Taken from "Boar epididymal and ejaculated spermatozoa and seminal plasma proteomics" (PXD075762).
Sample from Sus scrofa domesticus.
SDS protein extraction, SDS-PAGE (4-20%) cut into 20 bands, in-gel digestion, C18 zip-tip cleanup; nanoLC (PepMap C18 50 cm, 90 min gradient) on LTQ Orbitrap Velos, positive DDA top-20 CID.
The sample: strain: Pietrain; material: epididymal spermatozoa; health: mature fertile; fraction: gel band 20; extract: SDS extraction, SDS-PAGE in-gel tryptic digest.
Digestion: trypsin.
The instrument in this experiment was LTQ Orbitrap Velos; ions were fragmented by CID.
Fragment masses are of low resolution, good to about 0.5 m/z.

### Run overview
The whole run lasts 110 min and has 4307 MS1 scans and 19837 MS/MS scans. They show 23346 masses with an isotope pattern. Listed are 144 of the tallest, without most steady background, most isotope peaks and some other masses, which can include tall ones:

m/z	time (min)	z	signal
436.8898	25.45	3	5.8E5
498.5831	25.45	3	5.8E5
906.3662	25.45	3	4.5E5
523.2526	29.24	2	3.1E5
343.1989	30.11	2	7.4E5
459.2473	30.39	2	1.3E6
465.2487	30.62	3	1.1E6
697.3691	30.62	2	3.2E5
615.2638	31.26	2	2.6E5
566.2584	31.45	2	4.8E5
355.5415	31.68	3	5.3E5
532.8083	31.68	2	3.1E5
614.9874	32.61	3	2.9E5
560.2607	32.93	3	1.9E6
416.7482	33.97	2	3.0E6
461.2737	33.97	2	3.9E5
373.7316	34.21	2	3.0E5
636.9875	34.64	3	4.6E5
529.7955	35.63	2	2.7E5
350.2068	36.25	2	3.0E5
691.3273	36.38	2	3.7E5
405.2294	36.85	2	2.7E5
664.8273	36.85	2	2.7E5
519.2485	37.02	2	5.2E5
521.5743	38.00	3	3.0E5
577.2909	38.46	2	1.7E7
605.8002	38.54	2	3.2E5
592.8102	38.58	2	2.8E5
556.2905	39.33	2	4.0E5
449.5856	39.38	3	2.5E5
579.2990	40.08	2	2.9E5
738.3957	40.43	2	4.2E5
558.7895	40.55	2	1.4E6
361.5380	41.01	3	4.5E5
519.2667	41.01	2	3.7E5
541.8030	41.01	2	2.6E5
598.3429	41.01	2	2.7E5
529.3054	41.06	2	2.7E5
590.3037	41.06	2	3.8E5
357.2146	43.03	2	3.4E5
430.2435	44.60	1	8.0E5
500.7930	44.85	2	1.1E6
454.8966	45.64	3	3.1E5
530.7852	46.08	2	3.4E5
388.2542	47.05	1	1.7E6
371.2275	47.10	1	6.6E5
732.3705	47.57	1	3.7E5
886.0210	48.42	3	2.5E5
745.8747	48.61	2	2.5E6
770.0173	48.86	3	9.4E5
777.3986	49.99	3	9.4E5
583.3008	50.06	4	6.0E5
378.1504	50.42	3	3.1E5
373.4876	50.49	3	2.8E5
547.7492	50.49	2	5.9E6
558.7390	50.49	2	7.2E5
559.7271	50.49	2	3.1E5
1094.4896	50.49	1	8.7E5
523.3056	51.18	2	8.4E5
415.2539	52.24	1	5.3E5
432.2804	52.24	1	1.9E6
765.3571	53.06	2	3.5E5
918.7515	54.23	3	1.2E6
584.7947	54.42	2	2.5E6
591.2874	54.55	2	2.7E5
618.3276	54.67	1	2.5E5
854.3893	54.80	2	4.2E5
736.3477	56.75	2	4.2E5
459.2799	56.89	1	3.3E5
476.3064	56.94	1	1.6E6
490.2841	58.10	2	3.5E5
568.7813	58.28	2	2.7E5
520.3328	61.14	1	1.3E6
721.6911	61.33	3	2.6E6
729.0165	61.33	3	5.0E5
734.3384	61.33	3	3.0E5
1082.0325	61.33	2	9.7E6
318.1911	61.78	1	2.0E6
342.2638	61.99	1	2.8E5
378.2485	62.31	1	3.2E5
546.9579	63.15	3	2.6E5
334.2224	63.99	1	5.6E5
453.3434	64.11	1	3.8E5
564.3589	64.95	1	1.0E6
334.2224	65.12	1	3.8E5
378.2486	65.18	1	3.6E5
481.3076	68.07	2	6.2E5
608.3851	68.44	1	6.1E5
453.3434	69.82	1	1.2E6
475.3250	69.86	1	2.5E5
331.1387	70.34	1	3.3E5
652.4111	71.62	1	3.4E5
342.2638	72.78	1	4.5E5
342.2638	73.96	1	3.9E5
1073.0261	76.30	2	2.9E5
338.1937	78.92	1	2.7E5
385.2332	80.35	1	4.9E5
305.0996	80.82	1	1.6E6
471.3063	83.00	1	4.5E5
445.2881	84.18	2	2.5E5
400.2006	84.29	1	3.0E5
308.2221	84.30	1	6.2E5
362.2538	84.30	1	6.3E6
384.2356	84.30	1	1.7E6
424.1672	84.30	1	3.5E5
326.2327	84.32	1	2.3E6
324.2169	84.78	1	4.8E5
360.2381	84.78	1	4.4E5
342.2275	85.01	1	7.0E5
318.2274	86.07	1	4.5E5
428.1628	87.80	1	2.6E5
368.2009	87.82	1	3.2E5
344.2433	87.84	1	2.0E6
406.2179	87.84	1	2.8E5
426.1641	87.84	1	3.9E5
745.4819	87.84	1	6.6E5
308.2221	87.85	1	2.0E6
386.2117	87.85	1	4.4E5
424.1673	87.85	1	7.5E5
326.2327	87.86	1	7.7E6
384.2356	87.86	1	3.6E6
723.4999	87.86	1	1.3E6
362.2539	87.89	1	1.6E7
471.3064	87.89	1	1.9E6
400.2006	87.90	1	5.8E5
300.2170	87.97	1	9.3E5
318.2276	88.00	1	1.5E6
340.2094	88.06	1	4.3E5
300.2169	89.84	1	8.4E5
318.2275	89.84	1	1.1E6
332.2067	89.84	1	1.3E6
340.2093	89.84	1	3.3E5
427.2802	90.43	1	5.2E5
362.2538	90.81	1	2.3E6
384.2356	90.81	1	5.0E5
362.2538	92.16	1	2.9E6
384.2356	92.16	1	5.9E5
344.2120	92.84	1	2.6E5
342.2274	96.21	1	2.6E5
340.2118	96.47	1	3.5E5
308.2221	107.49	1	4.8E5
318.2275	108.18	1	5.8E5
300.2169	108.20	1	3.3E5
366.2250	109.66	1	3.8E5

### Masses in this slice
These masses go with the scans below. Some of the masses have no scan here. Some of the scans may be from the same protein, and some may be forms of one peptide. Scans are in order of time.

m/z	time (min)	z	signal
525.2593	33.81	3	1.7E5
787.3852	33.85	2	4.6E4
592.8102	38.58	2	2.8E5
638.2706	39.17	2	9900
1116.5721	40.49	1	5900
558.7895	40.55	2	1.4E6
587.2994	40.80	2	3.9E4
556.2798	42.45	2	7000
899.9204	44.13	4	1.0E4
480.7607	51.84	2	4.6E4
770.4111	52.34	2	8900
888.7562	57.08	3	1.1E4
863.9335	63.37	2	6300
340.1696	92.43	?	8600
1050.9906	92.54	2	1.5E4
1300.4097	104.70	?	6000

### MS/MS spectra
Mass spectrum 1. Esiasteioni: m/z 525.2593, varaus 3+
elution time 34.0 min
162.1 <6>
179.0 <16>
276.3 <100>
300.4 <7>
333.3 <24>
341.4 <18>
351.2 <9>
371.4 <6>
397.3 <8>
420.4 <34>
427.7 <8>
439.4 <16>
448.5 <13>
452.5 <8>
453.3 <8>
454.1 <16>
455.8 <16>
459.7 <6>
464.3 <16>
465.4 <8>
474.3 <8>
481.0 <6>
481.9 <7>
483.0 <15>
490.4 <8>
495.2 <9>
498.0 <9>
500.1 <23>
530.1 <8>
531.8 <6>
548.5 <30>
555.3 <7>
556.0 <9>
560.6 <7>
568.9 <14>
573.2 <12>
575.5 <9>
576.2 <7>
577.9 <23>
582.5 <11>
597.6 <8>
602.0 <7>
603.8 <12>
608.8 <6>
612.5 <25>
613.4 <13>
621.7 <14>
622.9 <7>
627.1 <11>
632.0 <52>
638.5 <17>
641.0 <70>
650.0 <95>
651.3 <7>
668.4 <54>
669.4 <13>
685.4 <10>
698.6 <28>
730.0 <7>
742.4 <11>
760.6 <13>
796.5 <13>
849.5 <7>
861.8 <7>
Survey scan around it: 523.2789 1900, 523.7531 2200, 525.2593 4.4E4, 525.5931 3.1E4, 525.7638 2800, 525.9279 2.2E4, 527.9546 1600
Peptide candidates:
#1 EDGRDIKVIQSGPC(+57.02) (confidence 99%)
Source protein: Serine protease inhibitor Kazal-type 1 (SPINK2, A0A4X1TSF7)
Ions assigned:
| m/z | ion |
|---|---|
| 276.3 | y2 |
| 650.0 | b12++ |
| 641.0 | b12-H2O++ |
| 668.4 | b6-H2O |
| 420.4 | y4 |
| 548.5 | y5 |
| 698.6 | b13++ |
| 612.5 | b11-H2O++ |
| 333.3 | y3 |
| 577.9 | b10++ |
| 179.0 | y1 |
| 621.7 | b11++ |
| 448.5 | b8-H2O++ |
| 669.4 | b6-H2O M+1 |
| 760.6 | y7 |

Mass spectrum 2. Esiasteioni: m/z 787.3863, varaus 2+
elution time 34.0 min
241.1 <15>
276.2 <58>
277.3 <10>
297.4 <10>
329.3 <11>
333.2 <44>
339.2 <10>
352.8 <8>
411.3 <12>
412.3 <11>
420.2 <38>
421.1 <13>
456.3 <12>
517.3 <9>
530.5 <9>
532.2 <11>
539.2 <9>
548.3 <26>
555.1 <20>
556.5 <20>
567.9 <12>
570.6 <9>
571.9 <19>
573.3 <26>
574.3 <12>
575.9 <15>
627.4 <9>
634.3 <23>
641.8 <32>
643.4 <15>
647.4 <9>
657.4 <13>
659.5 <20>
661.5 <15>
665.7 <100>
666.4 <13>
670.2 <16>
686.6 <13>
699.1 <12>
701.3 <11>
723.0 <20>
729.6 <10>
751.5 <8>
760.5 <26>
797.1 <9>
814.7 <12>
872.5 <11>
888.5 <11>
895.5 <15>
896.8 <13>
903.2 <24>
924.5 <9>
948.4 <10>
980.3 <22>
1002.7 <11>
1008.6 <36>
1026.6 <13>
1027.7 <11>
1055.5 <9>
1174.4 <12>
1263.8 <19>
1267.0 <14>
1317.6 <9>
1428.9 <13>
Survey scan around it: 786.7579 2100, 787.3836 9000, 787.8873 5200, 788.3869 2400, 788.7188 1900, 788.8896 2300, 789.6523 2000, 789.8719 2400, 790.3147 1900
Same neutral mass as scan 1, at another charge and at about the same time. Shared peaks include scan 1's y2, y3, y4, y5 and y7.
Peptide candidates:
#1 EDGRDIKVIQSGPC(+57.02) (confidence 99%)
Source protein: Serine protease inhibitor Kazal-type 1 (SPINK2, A0A4X1TSF7)
Ions assigned:
| m/z | ion |
|---|---|
| 665.7 | y12++ |
| 276.2 | y2 |
| 333.2 | y3 |
| 420.2 | y4 |
| 1008.6 | b9-H2O |
| 760.5 | y7 |
| 573.3 | b5 |
| 548.3 | y5 |
| 723.0 | y13++ |
| 643.4 | y6-H2O |
| 895.5 | b8-H2O |
| 661.5 | y6 |
| 421.1 | y4 M+1 |
| 1026.6 | b9 |
| 574.3 | b5 M+1 |
| 888.5 | y8 |

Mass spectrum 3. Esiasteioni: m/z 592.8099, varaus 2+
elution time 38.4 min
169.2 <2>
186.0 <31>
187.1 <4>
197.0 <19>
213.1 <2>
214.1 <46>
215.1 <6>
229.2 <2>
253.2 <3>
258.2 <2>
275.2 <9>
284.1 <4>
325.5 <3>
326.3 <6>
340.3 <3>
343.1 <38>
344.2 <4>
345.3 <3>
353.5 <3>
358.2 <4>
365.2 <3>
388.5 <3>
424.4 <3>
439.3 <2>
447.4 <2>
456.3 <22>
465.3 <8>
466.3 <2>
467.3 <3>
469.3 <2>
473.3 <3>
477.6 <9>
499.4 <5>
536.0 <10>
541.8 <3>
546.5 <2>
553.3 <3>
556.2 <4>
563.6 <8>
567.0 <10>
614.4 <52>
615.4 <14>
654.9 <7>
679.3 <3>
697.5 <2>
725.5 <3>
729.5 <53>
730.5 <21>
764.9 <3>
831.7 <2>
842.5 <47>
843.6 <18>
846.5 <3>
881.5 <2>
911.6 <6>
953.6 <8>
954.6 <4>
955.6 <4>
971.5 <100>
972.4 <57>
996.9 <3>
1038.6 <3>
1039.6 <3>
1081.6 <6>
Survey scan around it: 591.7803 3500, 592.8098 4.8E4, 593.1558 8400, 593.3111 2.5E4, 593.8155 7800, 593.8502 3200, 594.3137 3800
Peptide candidates:
#1 RGEREPGQQK (confidence 50%)
Source protein: Reverse transcriptase/retrotransposon-derived protein RNase H-like domain-containing protein (A0A8W4F9I5), if the peptide is right
Ions assigned:
| m/z | ion |
|---|---|
| 971.5 | y8 |
| 972.4 | y8 M+1 |
| 842.5 | y7 |
| 214.1 | b2 |
| 343.1 | b3 |
| 186.0 | a2 |
| 197.0 | b2-NH3 |
| 843.6 | y7 M+1 |
| 477.6 | y8-H2O++ |
| 275.2 | y2 |
| 953.6 | y8-H2O |
| 326.3 | b3-NH3 |
| 499.4 | b4 |
| 954.6 | y8-H2O M+1 |
| 1038.6 | b9 |
| 725.5 | b6 |
| 1039.6 | b9 M+1 |
| 258.2 | y2-NH3 |

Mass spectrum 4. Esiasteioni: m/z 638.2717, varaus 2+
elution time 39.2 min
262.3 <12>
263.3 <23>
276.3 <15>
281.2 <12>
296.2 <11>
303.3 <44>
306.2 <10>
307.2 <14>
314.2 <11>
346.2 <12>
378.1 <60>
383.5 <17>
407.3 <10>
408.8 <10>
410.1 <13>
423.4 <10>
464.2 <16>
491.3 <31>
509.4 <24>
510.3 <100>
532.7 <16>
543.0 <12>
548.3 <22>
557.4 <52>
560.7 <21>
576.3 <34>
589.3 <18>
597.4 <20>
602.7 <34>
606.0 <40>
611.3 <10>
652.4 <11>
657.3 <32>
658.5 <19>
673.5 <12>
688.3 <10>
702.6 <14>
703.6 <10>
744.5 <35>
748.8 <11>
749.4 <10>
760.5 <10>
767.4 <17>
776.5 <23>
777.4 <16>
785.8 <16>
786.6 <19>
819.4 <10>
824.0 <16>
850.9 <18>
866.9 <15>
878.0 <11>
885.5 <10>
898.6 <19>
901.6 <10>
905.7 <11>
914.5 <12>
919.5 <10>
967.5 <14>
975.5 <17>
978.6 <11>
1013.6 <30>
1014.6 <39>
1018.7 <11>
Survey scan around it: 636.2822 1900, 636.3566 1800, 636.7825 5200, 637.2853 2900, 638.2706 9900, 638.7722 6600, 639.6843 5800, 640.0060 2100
Peptide candidates:
#1 DM(+15.99)DLQM(+15.99)SFTR (confidence 99%)
Source protein: Maestro heat like repeat family member 2B (MROH2B, A0A8D1GKI3)
Ions assigned:
| m/z | ion |
|---|---|
| 510.3 | y4 |
| 378.1 | b3 |
| 657.3 | y5 |
| 491.3 | b4 |
| 1013.6 | y8 |
| 263.3 | b2 |
| 898.6 | y7 |
| 276.3 | y2 |
| 423.4 | y3 |

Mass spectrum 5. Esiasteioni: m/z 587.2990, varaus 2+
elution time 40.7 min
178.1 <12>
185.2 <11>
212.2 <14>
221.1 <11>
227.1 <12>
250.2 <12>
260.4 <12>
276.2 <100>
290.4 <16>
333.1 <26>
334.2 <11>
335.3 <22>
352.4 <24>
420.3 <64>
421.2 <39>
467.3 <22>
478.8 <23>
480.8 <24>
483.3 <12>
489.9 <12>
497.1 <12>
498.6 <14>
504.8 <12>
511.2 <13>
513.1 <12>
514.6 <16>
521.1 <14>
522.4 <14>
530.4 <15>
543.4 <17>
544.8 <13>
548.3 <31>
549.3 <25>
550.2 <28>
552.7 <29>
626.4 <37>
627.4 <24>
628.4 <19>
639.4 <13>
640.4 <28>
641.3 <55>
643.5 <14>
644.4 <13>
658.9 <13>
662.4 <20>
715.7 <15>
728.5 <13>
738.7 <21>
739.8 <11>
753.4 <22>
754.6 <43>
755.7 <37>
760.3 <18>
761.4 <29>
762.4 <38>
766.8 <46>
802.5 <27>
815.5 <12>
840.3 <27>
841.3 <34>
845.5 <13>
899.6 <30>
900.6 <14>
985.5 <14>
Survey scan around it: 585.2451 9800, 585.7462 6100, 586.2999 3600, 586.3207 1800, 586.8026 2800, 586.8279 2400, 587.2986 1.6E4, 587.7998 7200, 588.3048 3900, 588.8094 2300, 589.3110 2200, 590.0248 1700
Against scan 1, this peptide measures about 400.17 Da lighter. The peaks in common include scan 1's y2, y3, y4, y5 and y7.
Peptide candidates:
#1 DIK(+57.02)VIQSGPC(+57.02) (confidence 55%)
#2 D(+57.02)IKVIQSGPC(+57.02) (confidence 20%)
The doubt is over which residue is modified.
Source protein: Serine protease inhibitor Kazal-type 1 (SPINK2, A0A4X1TSF7), if the peptide is right
Ions assigned (first sequence):
| m/z | ion |
|---|---|
| 276.2 | y2 |
| 420.3 | y4 |
| 754.6 | b6 |
| 626.4 | b5 |
| 841.3 | b7 |
| 548.3 | y5 |
| 333.1 | y3 |
| 760.3 | y7 |

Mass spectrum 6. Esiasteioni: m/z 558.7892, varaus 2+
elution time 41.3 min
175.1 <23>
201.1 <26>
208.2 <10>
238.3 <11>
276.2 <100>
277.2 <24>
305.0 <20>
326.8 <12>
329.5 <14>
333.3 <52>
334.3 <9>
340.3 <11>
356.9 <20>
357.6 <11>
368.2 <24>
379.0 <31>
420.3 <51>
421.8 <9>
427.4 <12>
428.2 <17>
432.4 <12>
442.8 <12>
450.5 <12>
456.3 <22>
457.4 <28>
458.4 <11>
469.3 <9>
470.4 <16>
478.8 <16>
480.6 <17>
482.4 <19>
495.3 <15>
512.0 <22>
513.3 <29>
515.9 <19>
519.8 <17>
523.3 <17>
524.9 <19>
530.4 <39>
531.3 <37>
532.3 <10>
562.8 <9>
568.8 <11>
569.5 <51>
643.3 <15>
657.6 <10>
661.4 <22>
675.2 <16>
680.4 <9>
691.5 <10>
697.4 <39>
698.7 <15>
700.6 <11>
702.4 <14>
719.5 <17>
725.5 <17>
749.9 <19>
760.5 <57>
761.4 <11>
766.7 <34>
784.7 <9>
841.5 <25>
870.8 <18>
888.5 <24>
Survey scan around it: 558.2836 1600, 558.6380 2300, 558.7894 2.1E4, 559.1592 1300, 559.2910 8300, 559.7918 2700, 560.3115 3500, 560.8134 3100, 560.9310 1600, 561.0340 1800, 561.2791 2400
Relative to scan 1, this peptide measures about 457.19 Da lighter. Recurring here: that scan's y2, y3, y4 and y7.
Peptide candidates:
#1 DIKVIQSGPC(+57.02) (confidence 99%)
Source protein: Serine protease inhibitor Kazal-type 1 (SPINK2, A0A4X1TSF7)
Ions assigned:
| m/z | ion |
|---|---|
| 276.2 | y2 |
| 760.5 | y7 |
| 333.3 | y3 |
| 420.3 | y4 |
| 569.5 | b5 |
| 697.4 | b6 |
| 201.1 | a2 |
| 841.5 | b8 |
| 888.5 | y8 |
| 661.4 | y6 |
| 456.3 | b4 |
| 761.4 | y7 M+1 |
| 340.3 | b3-NH3 |

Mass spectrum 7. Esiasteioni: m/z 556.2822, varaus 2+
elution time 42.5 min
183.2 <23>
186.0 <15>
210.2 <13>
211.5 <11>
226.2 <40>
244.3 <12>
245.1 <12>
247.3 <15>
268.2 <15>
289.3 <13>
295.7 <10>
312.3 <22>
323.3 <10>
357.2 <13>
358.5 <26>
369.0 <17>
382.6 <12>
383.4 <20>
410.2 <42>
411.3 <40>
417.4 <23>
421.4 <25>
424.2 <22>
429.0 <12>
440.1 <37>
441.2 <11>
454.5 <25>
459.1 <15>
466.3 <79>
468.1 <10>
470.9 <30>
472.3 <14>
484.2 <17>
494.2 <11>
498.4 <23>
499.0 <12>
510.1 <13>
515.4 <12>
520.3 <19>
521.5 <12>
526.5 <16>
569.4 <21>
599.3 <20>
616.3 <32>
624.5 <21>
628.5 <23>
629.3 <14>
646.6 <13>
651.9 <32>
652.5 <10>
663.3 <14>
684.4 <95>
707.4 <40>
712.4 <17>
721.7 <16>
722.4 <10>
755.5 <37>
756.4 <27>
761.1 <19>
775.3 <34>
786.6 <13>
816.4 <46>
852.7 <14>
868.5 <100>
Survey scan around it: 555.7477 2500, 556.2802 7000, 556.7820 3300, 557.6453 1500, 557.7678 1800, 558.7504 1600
Peptide candidates:
#1 QDIAFAYQR (confidence 40%)
Source protein: Annexin A2 (ANXA2, P19620), if the peptide is right
Ions assigned:
| m/z | ion |
|---|---|
| 868.5 | y7 |
| 684.4 | y5 |
| 466.3 | y3 |
| 410.2 | b4-H2O |
| 226.2 | b2-H2O |
| 755.5 | y6 |
| 646.6 | b6 |
| 357.2 | b3 |
| 244.3 | b2 |

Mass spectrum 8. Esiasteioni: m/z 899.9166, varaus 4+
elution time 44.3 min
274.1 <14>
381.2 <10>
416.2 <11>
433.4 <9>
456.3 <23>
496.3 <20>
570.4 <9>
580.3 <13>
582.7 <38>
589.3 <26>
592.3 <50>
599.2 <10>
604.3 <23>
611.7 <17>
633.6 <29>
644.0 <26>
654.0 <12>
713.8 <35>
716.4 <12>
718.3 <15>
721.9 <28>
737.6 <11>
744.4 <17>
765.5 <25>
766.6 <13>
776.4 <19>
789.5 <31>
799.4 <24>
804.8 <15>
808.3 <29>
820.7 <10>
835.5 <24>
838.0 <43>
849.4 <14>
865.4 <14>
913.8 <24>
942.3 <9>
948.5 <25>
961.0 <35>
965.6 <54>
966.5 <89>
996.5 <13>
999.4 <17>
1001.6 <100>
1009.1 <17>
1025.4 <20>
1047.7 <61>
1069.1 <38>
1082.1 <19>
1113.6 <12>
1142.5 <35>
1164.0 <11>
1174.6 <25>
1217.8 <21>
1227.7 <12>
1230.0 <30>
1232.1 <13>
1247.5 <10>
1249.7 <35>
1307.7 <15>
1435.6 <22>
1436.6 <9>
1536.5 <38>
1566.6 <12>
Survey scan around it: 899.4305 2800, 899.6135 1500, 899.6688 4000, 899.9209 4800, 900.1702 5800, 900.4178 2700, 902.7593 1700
Peptide candidates:
#1 TLLEGEESRM(+15.99)SGEC(+57.02)APN(+0.98)VSVSVSTSHTTISGGGSR (confidence 75%)
#2 TLLEGEESRM(+15.99)SGEC(+57.02)APNVSVSVSTSHTTISGGGSR as its M+1 isotope (confidence 15%)
Deamidation and a 13C precursor both add about 1 Da.
Source protein: Keratin, type II cytoskeletal 1 (KRT1, P04264, Homo sapiens) (or a close relative), a common contaminant
Ions assigned (first sequence):
| m/z | ion |
|---|---|
| 1001.6 | y21++ |
| 1047.7 | y31+++ |
| 1249.7 | b11 |
| 1174.6 | y24++ |
| 913.8 | y27+++ |
| 835.5 | y9 |
| 1435.6 | b13 |
| 496.3 | b5-H2O |
| 744.4 | a7 |
| 718.3 | b13++ |
| 654.0 | b12++ |
| 716.4 | y8-H2O |
| 416.2 | y5-NH3 |
| 1247.5 | y13 |
| 433.4 | y5 |
| 1436.6 | b13 M+1 |

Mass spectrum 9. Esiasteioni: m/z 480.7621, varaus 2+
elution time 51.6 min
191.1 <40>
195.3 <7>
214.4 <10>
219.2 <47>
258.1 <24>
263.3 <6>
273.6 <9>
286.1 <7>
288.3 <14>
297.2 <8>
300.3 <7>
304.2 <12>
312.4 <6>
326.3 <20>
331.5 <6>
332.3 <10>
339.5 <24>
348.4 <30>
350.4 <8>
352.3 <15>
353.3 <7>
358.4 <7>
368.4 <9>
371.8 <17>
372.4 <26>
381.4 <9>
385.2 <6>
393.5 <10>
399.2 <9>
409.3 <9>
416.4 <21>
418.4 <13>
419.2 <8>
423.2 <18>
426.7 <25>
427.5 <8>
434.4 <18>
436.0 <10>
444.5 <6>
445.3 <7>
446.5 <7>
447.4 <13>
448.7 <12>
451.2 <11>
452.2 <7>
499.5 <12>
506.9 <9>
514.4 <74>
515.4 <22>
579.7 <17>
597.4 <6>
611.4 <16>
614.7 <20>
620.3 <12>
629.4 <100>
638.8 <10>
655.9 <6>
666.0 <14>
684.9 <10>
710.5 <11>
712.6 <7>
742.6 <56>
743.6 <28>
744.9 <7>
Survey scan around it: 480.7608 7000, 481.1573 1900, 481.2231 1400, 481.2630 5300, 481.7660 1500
Peptide candidates:
#1 FAIDPELR (confidence 95%)
Source protein: Hormone-sensitive lipase (LIPE, Q68J42)
Ions assigned:
| m/z | ion |
|---|---|
| 629.4 | y5 |
| 514.4 | y4 |
| 742.6 | y6 |
| 219.2 | b2 |
| 191.1 | a2 |
| 743.6 | y6 M+1 |
| 515.4 | y4 M+1 |
| 371.8 | y6++ |
| 611.4 | y5-H2O |
| 288.3 | y2 |
| 447.4 | b4 |
| 332.3 | b3 |

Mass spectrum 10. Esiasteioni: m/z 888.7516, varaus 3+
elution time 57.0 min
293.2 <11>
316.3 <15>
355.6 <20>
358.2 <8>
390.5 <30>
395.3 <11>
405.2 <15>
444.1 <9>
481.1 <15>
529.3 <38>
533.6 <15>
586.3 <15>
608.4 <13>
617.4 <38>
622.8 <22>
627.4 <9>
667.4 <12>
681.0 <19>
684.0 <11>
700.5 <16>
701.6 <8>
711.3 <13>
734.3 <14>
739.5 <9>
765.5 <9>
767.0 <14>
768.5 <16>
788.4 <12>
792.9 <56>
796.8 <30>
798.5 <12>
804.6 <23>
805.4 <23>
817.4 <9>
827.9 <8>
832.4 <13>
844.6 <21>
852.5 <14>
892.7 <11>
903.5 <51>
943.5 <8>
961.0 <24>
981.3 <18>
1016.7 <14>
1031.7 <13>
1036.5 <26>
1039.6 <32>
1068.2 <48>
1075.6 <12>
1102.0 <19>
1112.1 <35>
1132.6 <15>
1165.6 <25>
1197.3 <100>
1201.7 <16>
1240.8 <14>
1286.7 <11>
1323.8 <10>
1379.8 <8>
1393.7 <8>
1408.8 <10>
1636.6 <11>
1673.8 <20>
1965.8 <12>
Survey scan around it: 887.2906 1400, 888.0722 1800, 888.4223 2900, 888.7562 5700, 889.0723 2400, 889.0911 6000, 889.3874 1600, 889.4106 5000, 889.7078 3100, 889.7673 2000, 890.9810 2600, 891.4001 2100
Peptide candidates:
#1 TGIEQGSDAGYLSESQ(+0.98)KFGELAM(+15.99)TK (confidence 70%)
Source protein: Trifunctional enzyme subunit alpha, mitochondrial (HADHA, Q29554), if the peptide is right
Ions assigned:
| m/z | ion |
|---|---|
| 1197.3 | y22++ |
| 903.5 | y16++ |
| 1068.2 | y20++ |
| 529.3 | b5 |
| 1039.6 | y19++ |
| 586.3 | b6 |
| 1132.6 | y21++ |
| 788.4 | b8 |
| 798.5 | y22+++ |
| 395.3 | y3 |
| 1408.8 | b14 |
| 739.5 | b15-H2O++ |
| 765.5 | y7 |

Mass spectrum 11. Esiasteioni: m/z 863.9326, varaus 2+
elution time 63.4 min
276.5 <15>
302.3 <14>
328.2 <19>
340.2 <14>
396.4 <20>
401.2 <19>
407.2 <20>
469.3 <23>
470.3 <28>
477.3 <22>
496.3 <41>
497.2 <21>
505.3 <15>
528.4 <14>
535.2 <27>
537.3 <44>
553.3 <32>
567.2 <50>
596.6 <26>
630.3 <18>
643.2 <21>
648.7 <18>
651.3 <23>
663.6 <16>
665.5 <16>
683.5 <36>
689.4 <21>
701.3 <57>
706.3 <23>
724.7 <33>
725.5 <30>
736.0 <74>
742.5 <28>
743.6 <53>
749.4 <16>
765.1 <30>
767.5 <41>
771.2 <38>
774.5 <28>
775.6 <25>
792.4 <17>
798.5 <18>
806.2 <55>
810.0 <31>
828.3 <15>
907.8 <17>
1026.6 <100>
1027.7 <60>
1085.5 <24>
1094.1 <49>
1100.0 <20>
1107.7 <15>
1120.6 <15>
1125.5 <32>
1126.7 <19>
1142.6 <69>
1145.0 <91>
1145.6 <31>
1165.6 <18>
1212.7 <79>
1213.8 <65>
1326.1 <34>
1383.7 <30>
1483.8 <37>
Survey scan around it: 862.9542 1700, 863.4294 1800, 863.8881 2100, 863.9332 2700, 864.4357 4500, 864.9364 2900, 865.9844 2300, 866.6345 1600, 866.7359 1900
Peptide candidates:
#1 NETGLSVTASSLFTSGR (confidence 90%)
Source protein: Hormone-sensitive lipase (LIPE, Q68J42)
Ions assigned:
| m/z | ion |
|---|---|
| 1026.6 | y10 |
| 1212.7 | y12 |
| 1142.6 | b12-H2O |
| 1213.8 | y12 M+1 |
| 1027.7 | y10 M+1 |
| 701.3 | b7 |
| 567.2 | y5 |
| 767.5 | y7 |
| 1483.8 | y15 |
| 683.5 | b7-H2O |
| 1125.5 | y11 |
| 742.5 | y15++ |
| 1126.7 | y11 M+1 |
| 328.2 | b3-NH3 |
| 749.4 | y7-H2O |
| 663.6 | y13++ |
| 1107.7 | y11-H2O |

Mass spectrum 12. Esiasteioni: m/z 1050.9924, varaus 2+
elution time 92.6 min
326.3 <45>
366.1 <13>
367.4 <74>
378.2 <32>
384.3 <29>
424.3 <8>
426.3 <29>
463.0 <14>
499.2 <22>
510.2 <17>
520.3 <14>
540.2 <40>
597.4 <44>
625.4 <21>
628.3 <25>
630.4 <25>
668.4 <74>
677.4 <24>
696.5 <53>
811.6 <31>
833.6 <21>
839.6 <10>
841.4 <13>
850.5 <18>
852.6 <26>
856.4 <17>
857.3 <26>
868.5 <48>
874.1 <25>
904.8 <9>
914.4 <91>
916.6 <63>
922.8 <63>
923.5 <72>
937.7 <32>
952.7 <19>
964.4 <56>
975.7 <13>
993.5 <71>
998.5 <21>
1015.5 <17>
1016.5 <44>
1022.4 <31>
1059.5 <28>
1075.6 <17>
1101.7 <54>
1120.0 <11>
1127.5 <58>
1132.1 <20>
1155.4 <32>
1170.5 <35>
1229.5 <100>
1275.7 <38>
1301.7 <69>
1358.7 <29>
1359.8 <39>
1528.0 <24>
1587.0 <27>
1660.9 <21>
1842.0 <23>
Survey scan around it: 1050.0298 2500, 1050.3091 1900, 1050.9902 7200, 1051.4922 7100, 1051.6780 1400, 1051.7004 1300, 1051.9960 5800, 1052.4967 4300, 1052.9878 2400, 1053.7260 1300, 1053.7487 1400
Peptide candidates: no peptide assigned

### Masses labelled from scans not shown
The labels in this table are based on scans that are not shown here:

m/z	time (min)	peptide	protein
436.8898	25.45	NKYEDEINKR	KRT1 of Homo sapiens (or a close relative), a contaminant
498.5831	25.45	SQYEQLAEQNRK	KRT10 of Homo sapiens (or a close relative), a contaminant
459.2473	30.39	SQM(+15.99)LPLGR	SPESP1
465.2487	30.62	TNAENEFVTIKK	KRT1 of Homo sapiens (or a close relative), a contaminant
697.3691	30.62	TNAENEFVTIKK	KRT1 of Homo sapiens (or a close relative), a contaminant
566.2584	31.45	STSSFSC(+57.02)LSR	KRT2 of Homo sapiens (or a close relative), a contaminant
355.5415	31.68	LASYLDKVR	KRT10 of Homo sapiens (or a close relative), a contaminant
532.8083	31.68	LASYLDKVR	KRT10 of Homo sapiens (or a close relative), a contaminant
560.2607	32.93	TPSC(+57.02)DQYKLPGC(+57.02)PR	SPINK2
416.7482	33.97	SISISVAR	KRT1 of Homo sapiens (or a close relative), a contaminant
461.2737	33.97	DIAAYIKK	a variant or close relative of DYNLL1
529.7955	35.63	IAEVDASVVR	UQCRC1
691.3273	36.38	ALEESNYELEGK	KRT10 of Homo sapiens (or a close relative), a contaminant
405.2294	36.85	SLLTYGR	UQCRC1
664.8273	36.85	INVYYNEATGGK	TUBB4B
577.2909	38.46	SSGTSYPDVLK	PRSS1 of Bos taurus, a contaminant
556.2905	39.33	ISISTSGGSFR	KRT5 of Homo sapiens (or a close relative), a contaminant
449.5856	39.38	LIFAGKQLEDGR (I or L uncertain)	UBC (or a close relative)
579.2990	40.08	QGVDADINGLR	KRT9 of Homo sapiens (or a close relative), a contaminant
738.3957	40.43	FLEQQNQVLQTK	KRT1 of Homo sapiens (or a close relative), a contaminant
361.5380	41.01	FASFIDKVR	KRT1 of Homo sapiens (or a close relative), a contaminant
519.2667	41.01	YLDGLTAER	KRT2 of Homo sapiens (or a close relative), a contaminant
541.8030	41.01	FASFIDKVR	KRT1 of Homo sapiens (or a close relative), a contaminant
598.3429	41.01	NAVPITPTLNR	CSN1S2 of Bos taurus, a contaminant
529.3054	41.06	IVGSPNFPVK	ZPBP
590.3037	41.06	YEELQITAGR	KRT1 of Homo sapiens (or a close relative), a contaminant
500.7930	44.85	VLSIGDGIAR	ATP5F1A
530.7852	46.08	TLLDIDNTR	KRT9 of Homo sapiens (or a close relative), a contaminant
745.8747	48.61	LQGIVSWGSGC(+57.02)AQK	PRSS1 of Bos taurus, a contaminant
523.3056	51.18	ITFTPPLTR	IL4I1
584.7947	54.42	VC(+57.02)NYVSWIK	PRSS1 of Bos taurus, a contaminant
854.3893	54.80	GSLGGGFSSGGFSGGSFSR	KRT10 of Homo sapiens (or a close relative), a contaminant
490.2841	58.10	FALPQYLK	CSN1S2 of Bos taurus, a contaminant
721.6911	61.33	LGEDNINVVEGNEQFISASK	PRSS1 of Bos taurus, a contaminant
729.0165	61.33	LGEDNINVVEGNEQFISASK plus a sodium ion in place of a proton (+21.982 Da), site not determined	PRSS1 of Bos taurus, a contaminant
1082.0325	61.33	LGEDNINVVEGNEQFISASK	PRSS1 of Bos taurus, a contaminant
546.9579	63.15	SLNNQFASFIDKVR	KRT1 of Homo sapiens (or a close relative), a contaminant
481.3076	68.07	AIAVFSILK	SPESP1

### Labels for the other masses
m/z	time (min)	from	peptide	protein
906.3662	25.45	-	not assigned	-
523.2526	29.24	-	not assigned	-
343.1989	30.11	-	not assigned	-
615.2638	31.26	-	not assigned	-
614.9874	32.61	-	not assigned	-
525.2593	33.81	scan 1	EDGRDIKVIQSGPC(+57.02)	SPINK2
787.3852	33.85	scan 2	EDGRDIKVIQSGPC(+57.02)	SPINK2
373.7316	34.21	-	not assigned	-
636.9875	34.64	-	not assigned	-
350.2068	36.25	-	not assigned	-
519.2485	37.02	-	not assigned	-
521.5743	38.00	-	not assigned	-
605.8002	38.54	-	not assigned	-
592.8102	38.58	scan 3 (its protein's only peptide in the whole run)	RGEREPGQQK (only a guess)	Reverse transcriptase/retrotransposon-derived protein RNase H-like domain-containing protein (A0A8W4F9I5), if the peptide is right (rests on one peptide)
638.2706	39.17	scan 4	DM(+15.99)DLQM(+15.99)SFTR	MROH2B
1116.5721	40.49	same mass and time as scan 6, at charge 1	DIKVIQSGPC(+57.02)	SPINK2
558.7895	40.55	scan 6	DIKVIQSGPC(+57.02)	SPINK2
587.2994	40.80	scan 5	DIK(+57.02)VIQSGPC(+57.02) (uncertain)	SPINK2, if the peptide is right
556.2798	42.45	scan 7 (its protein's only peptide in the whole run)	QDIAFAYQR (only a guess)	ANXA2, if the peptide is right (rests on one peptide)
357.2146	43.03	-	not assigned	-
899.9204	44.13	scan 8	TLLEGEESRM(+15.99)SGEC(+57.02)APN(+0.98)VSVSVSTSHTTISGGGSR (uncertain)	KRT1 of Homo sapiens (or a close relative), a contaminant
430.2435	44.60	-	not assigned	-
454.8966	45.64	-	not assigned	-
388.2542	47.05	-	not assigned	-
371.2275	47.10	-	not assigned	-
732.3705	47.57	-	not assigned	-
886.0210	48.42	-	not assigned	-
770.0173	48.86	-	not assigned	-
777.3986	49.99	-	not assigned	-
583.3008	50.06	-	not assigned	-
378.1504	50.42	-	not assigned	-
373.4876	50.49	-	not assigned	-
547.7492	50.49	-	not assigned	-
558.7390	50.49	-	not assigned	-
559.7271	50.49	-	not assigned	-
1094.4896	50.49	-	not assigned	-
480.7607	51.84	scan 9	FAIDPELR	LIPE
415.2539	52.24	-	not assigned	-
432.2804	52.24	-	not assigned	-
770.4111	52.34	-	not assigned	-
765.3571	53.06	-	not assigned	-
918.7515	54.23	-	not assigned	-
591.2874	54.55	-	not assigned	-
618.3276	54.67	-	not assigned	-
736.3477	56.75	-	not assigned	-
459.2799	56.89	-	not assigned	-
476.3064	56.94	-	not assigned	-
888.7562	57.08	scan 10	TGIEQGSDAGYLSESQ(+0.98)KFGELAM(+15.99)TK (uncertain)	HADHA, if the peptide is right
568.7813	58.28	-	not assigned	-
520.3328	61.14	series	likely a PEG-type polymer or detergent, in a series with steps of C2H4O	-
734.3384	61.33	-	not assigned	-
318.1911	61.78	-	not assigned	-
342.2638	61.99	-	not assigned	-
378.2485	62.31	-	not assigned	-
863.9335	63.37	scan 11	NETGLSVTASSLFTSGR	LIPE
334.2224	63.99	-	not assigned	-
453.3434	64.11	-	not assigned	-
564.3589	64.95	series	likely a PEG-type polymer or detergent, in a series with steps of C2H4O	-
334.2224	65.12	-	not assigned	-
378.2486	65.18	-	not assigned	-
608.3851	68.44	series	likely a PEG-type polymer or detergent, in a series with steps of C2H4O	-
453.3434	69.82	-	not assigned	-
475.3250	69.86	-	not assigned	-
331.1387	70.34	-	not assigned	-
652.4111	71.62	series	likely a PEG-type polymer or detergent, in a series with steps of C2H4O	-
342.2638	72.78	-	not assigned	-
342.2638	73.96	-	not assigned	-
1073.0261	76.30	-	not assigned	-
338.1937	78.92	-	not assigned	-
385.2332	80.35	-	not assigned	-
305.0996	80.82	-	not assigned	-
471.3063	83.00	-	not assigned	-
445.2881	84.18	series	likely a PEG-type polymer or detergent, in a series with steps of C2H4O	-
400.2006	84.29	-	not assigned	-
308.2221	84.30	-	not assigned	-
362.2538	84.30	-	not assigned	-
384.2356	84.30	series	likely a PEG-type polymer or detergent, in a series with steps of C2H4O	-
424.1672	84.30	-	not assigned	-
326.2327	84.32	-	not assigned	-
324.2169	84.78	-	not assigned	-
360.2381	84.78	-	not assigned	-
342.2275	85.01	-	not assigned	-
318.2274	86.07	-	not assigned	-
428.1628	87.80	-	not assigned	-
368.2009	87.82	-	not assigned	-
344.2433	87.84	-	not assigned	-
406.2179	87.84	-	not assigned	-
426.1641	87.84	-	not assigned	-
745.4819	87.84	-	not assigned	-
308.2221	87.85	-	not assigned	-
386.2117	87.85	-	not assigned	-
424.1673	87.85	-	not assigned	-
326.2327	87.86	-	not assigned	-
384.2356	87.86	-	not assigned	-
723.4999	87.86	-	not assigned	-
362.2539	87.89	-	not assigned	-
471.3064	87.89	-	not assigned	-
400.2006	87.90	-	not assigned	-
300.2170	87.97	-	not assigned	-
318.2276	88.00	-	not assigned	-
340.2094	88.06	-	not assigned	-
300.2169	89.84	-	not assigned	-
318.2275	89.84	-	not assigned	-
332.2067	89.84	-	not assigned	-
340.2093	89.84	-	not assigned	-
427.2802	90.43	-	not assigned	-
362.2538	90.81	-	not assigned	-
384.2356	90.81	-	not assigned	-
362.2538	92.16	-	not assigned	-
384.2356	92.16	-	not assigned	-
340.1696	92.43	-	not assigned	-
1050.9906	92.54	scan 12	not assigned	-
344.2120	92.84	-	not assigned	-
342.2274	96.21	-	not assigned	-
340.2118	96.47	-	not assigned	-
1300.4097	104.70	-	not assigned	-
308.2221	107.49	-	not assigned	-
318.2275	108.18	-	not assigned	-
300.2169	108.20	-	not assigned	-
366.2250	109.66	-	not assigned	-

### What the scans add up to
- Scans 1, 2 and 6: 2 peptides of Serine protease inhibitor Kazal-type 1 (SPINK2, A0A4X1TSF7). These scans cover residues 72-85 of its 85 residues. Scan 5 may belong here too.
- Scans 9 and 11: 2 peptides of Hormone-sensitive lipase (LIPE, Q68J42). These scans cover residues 198-222 of its 764 residues.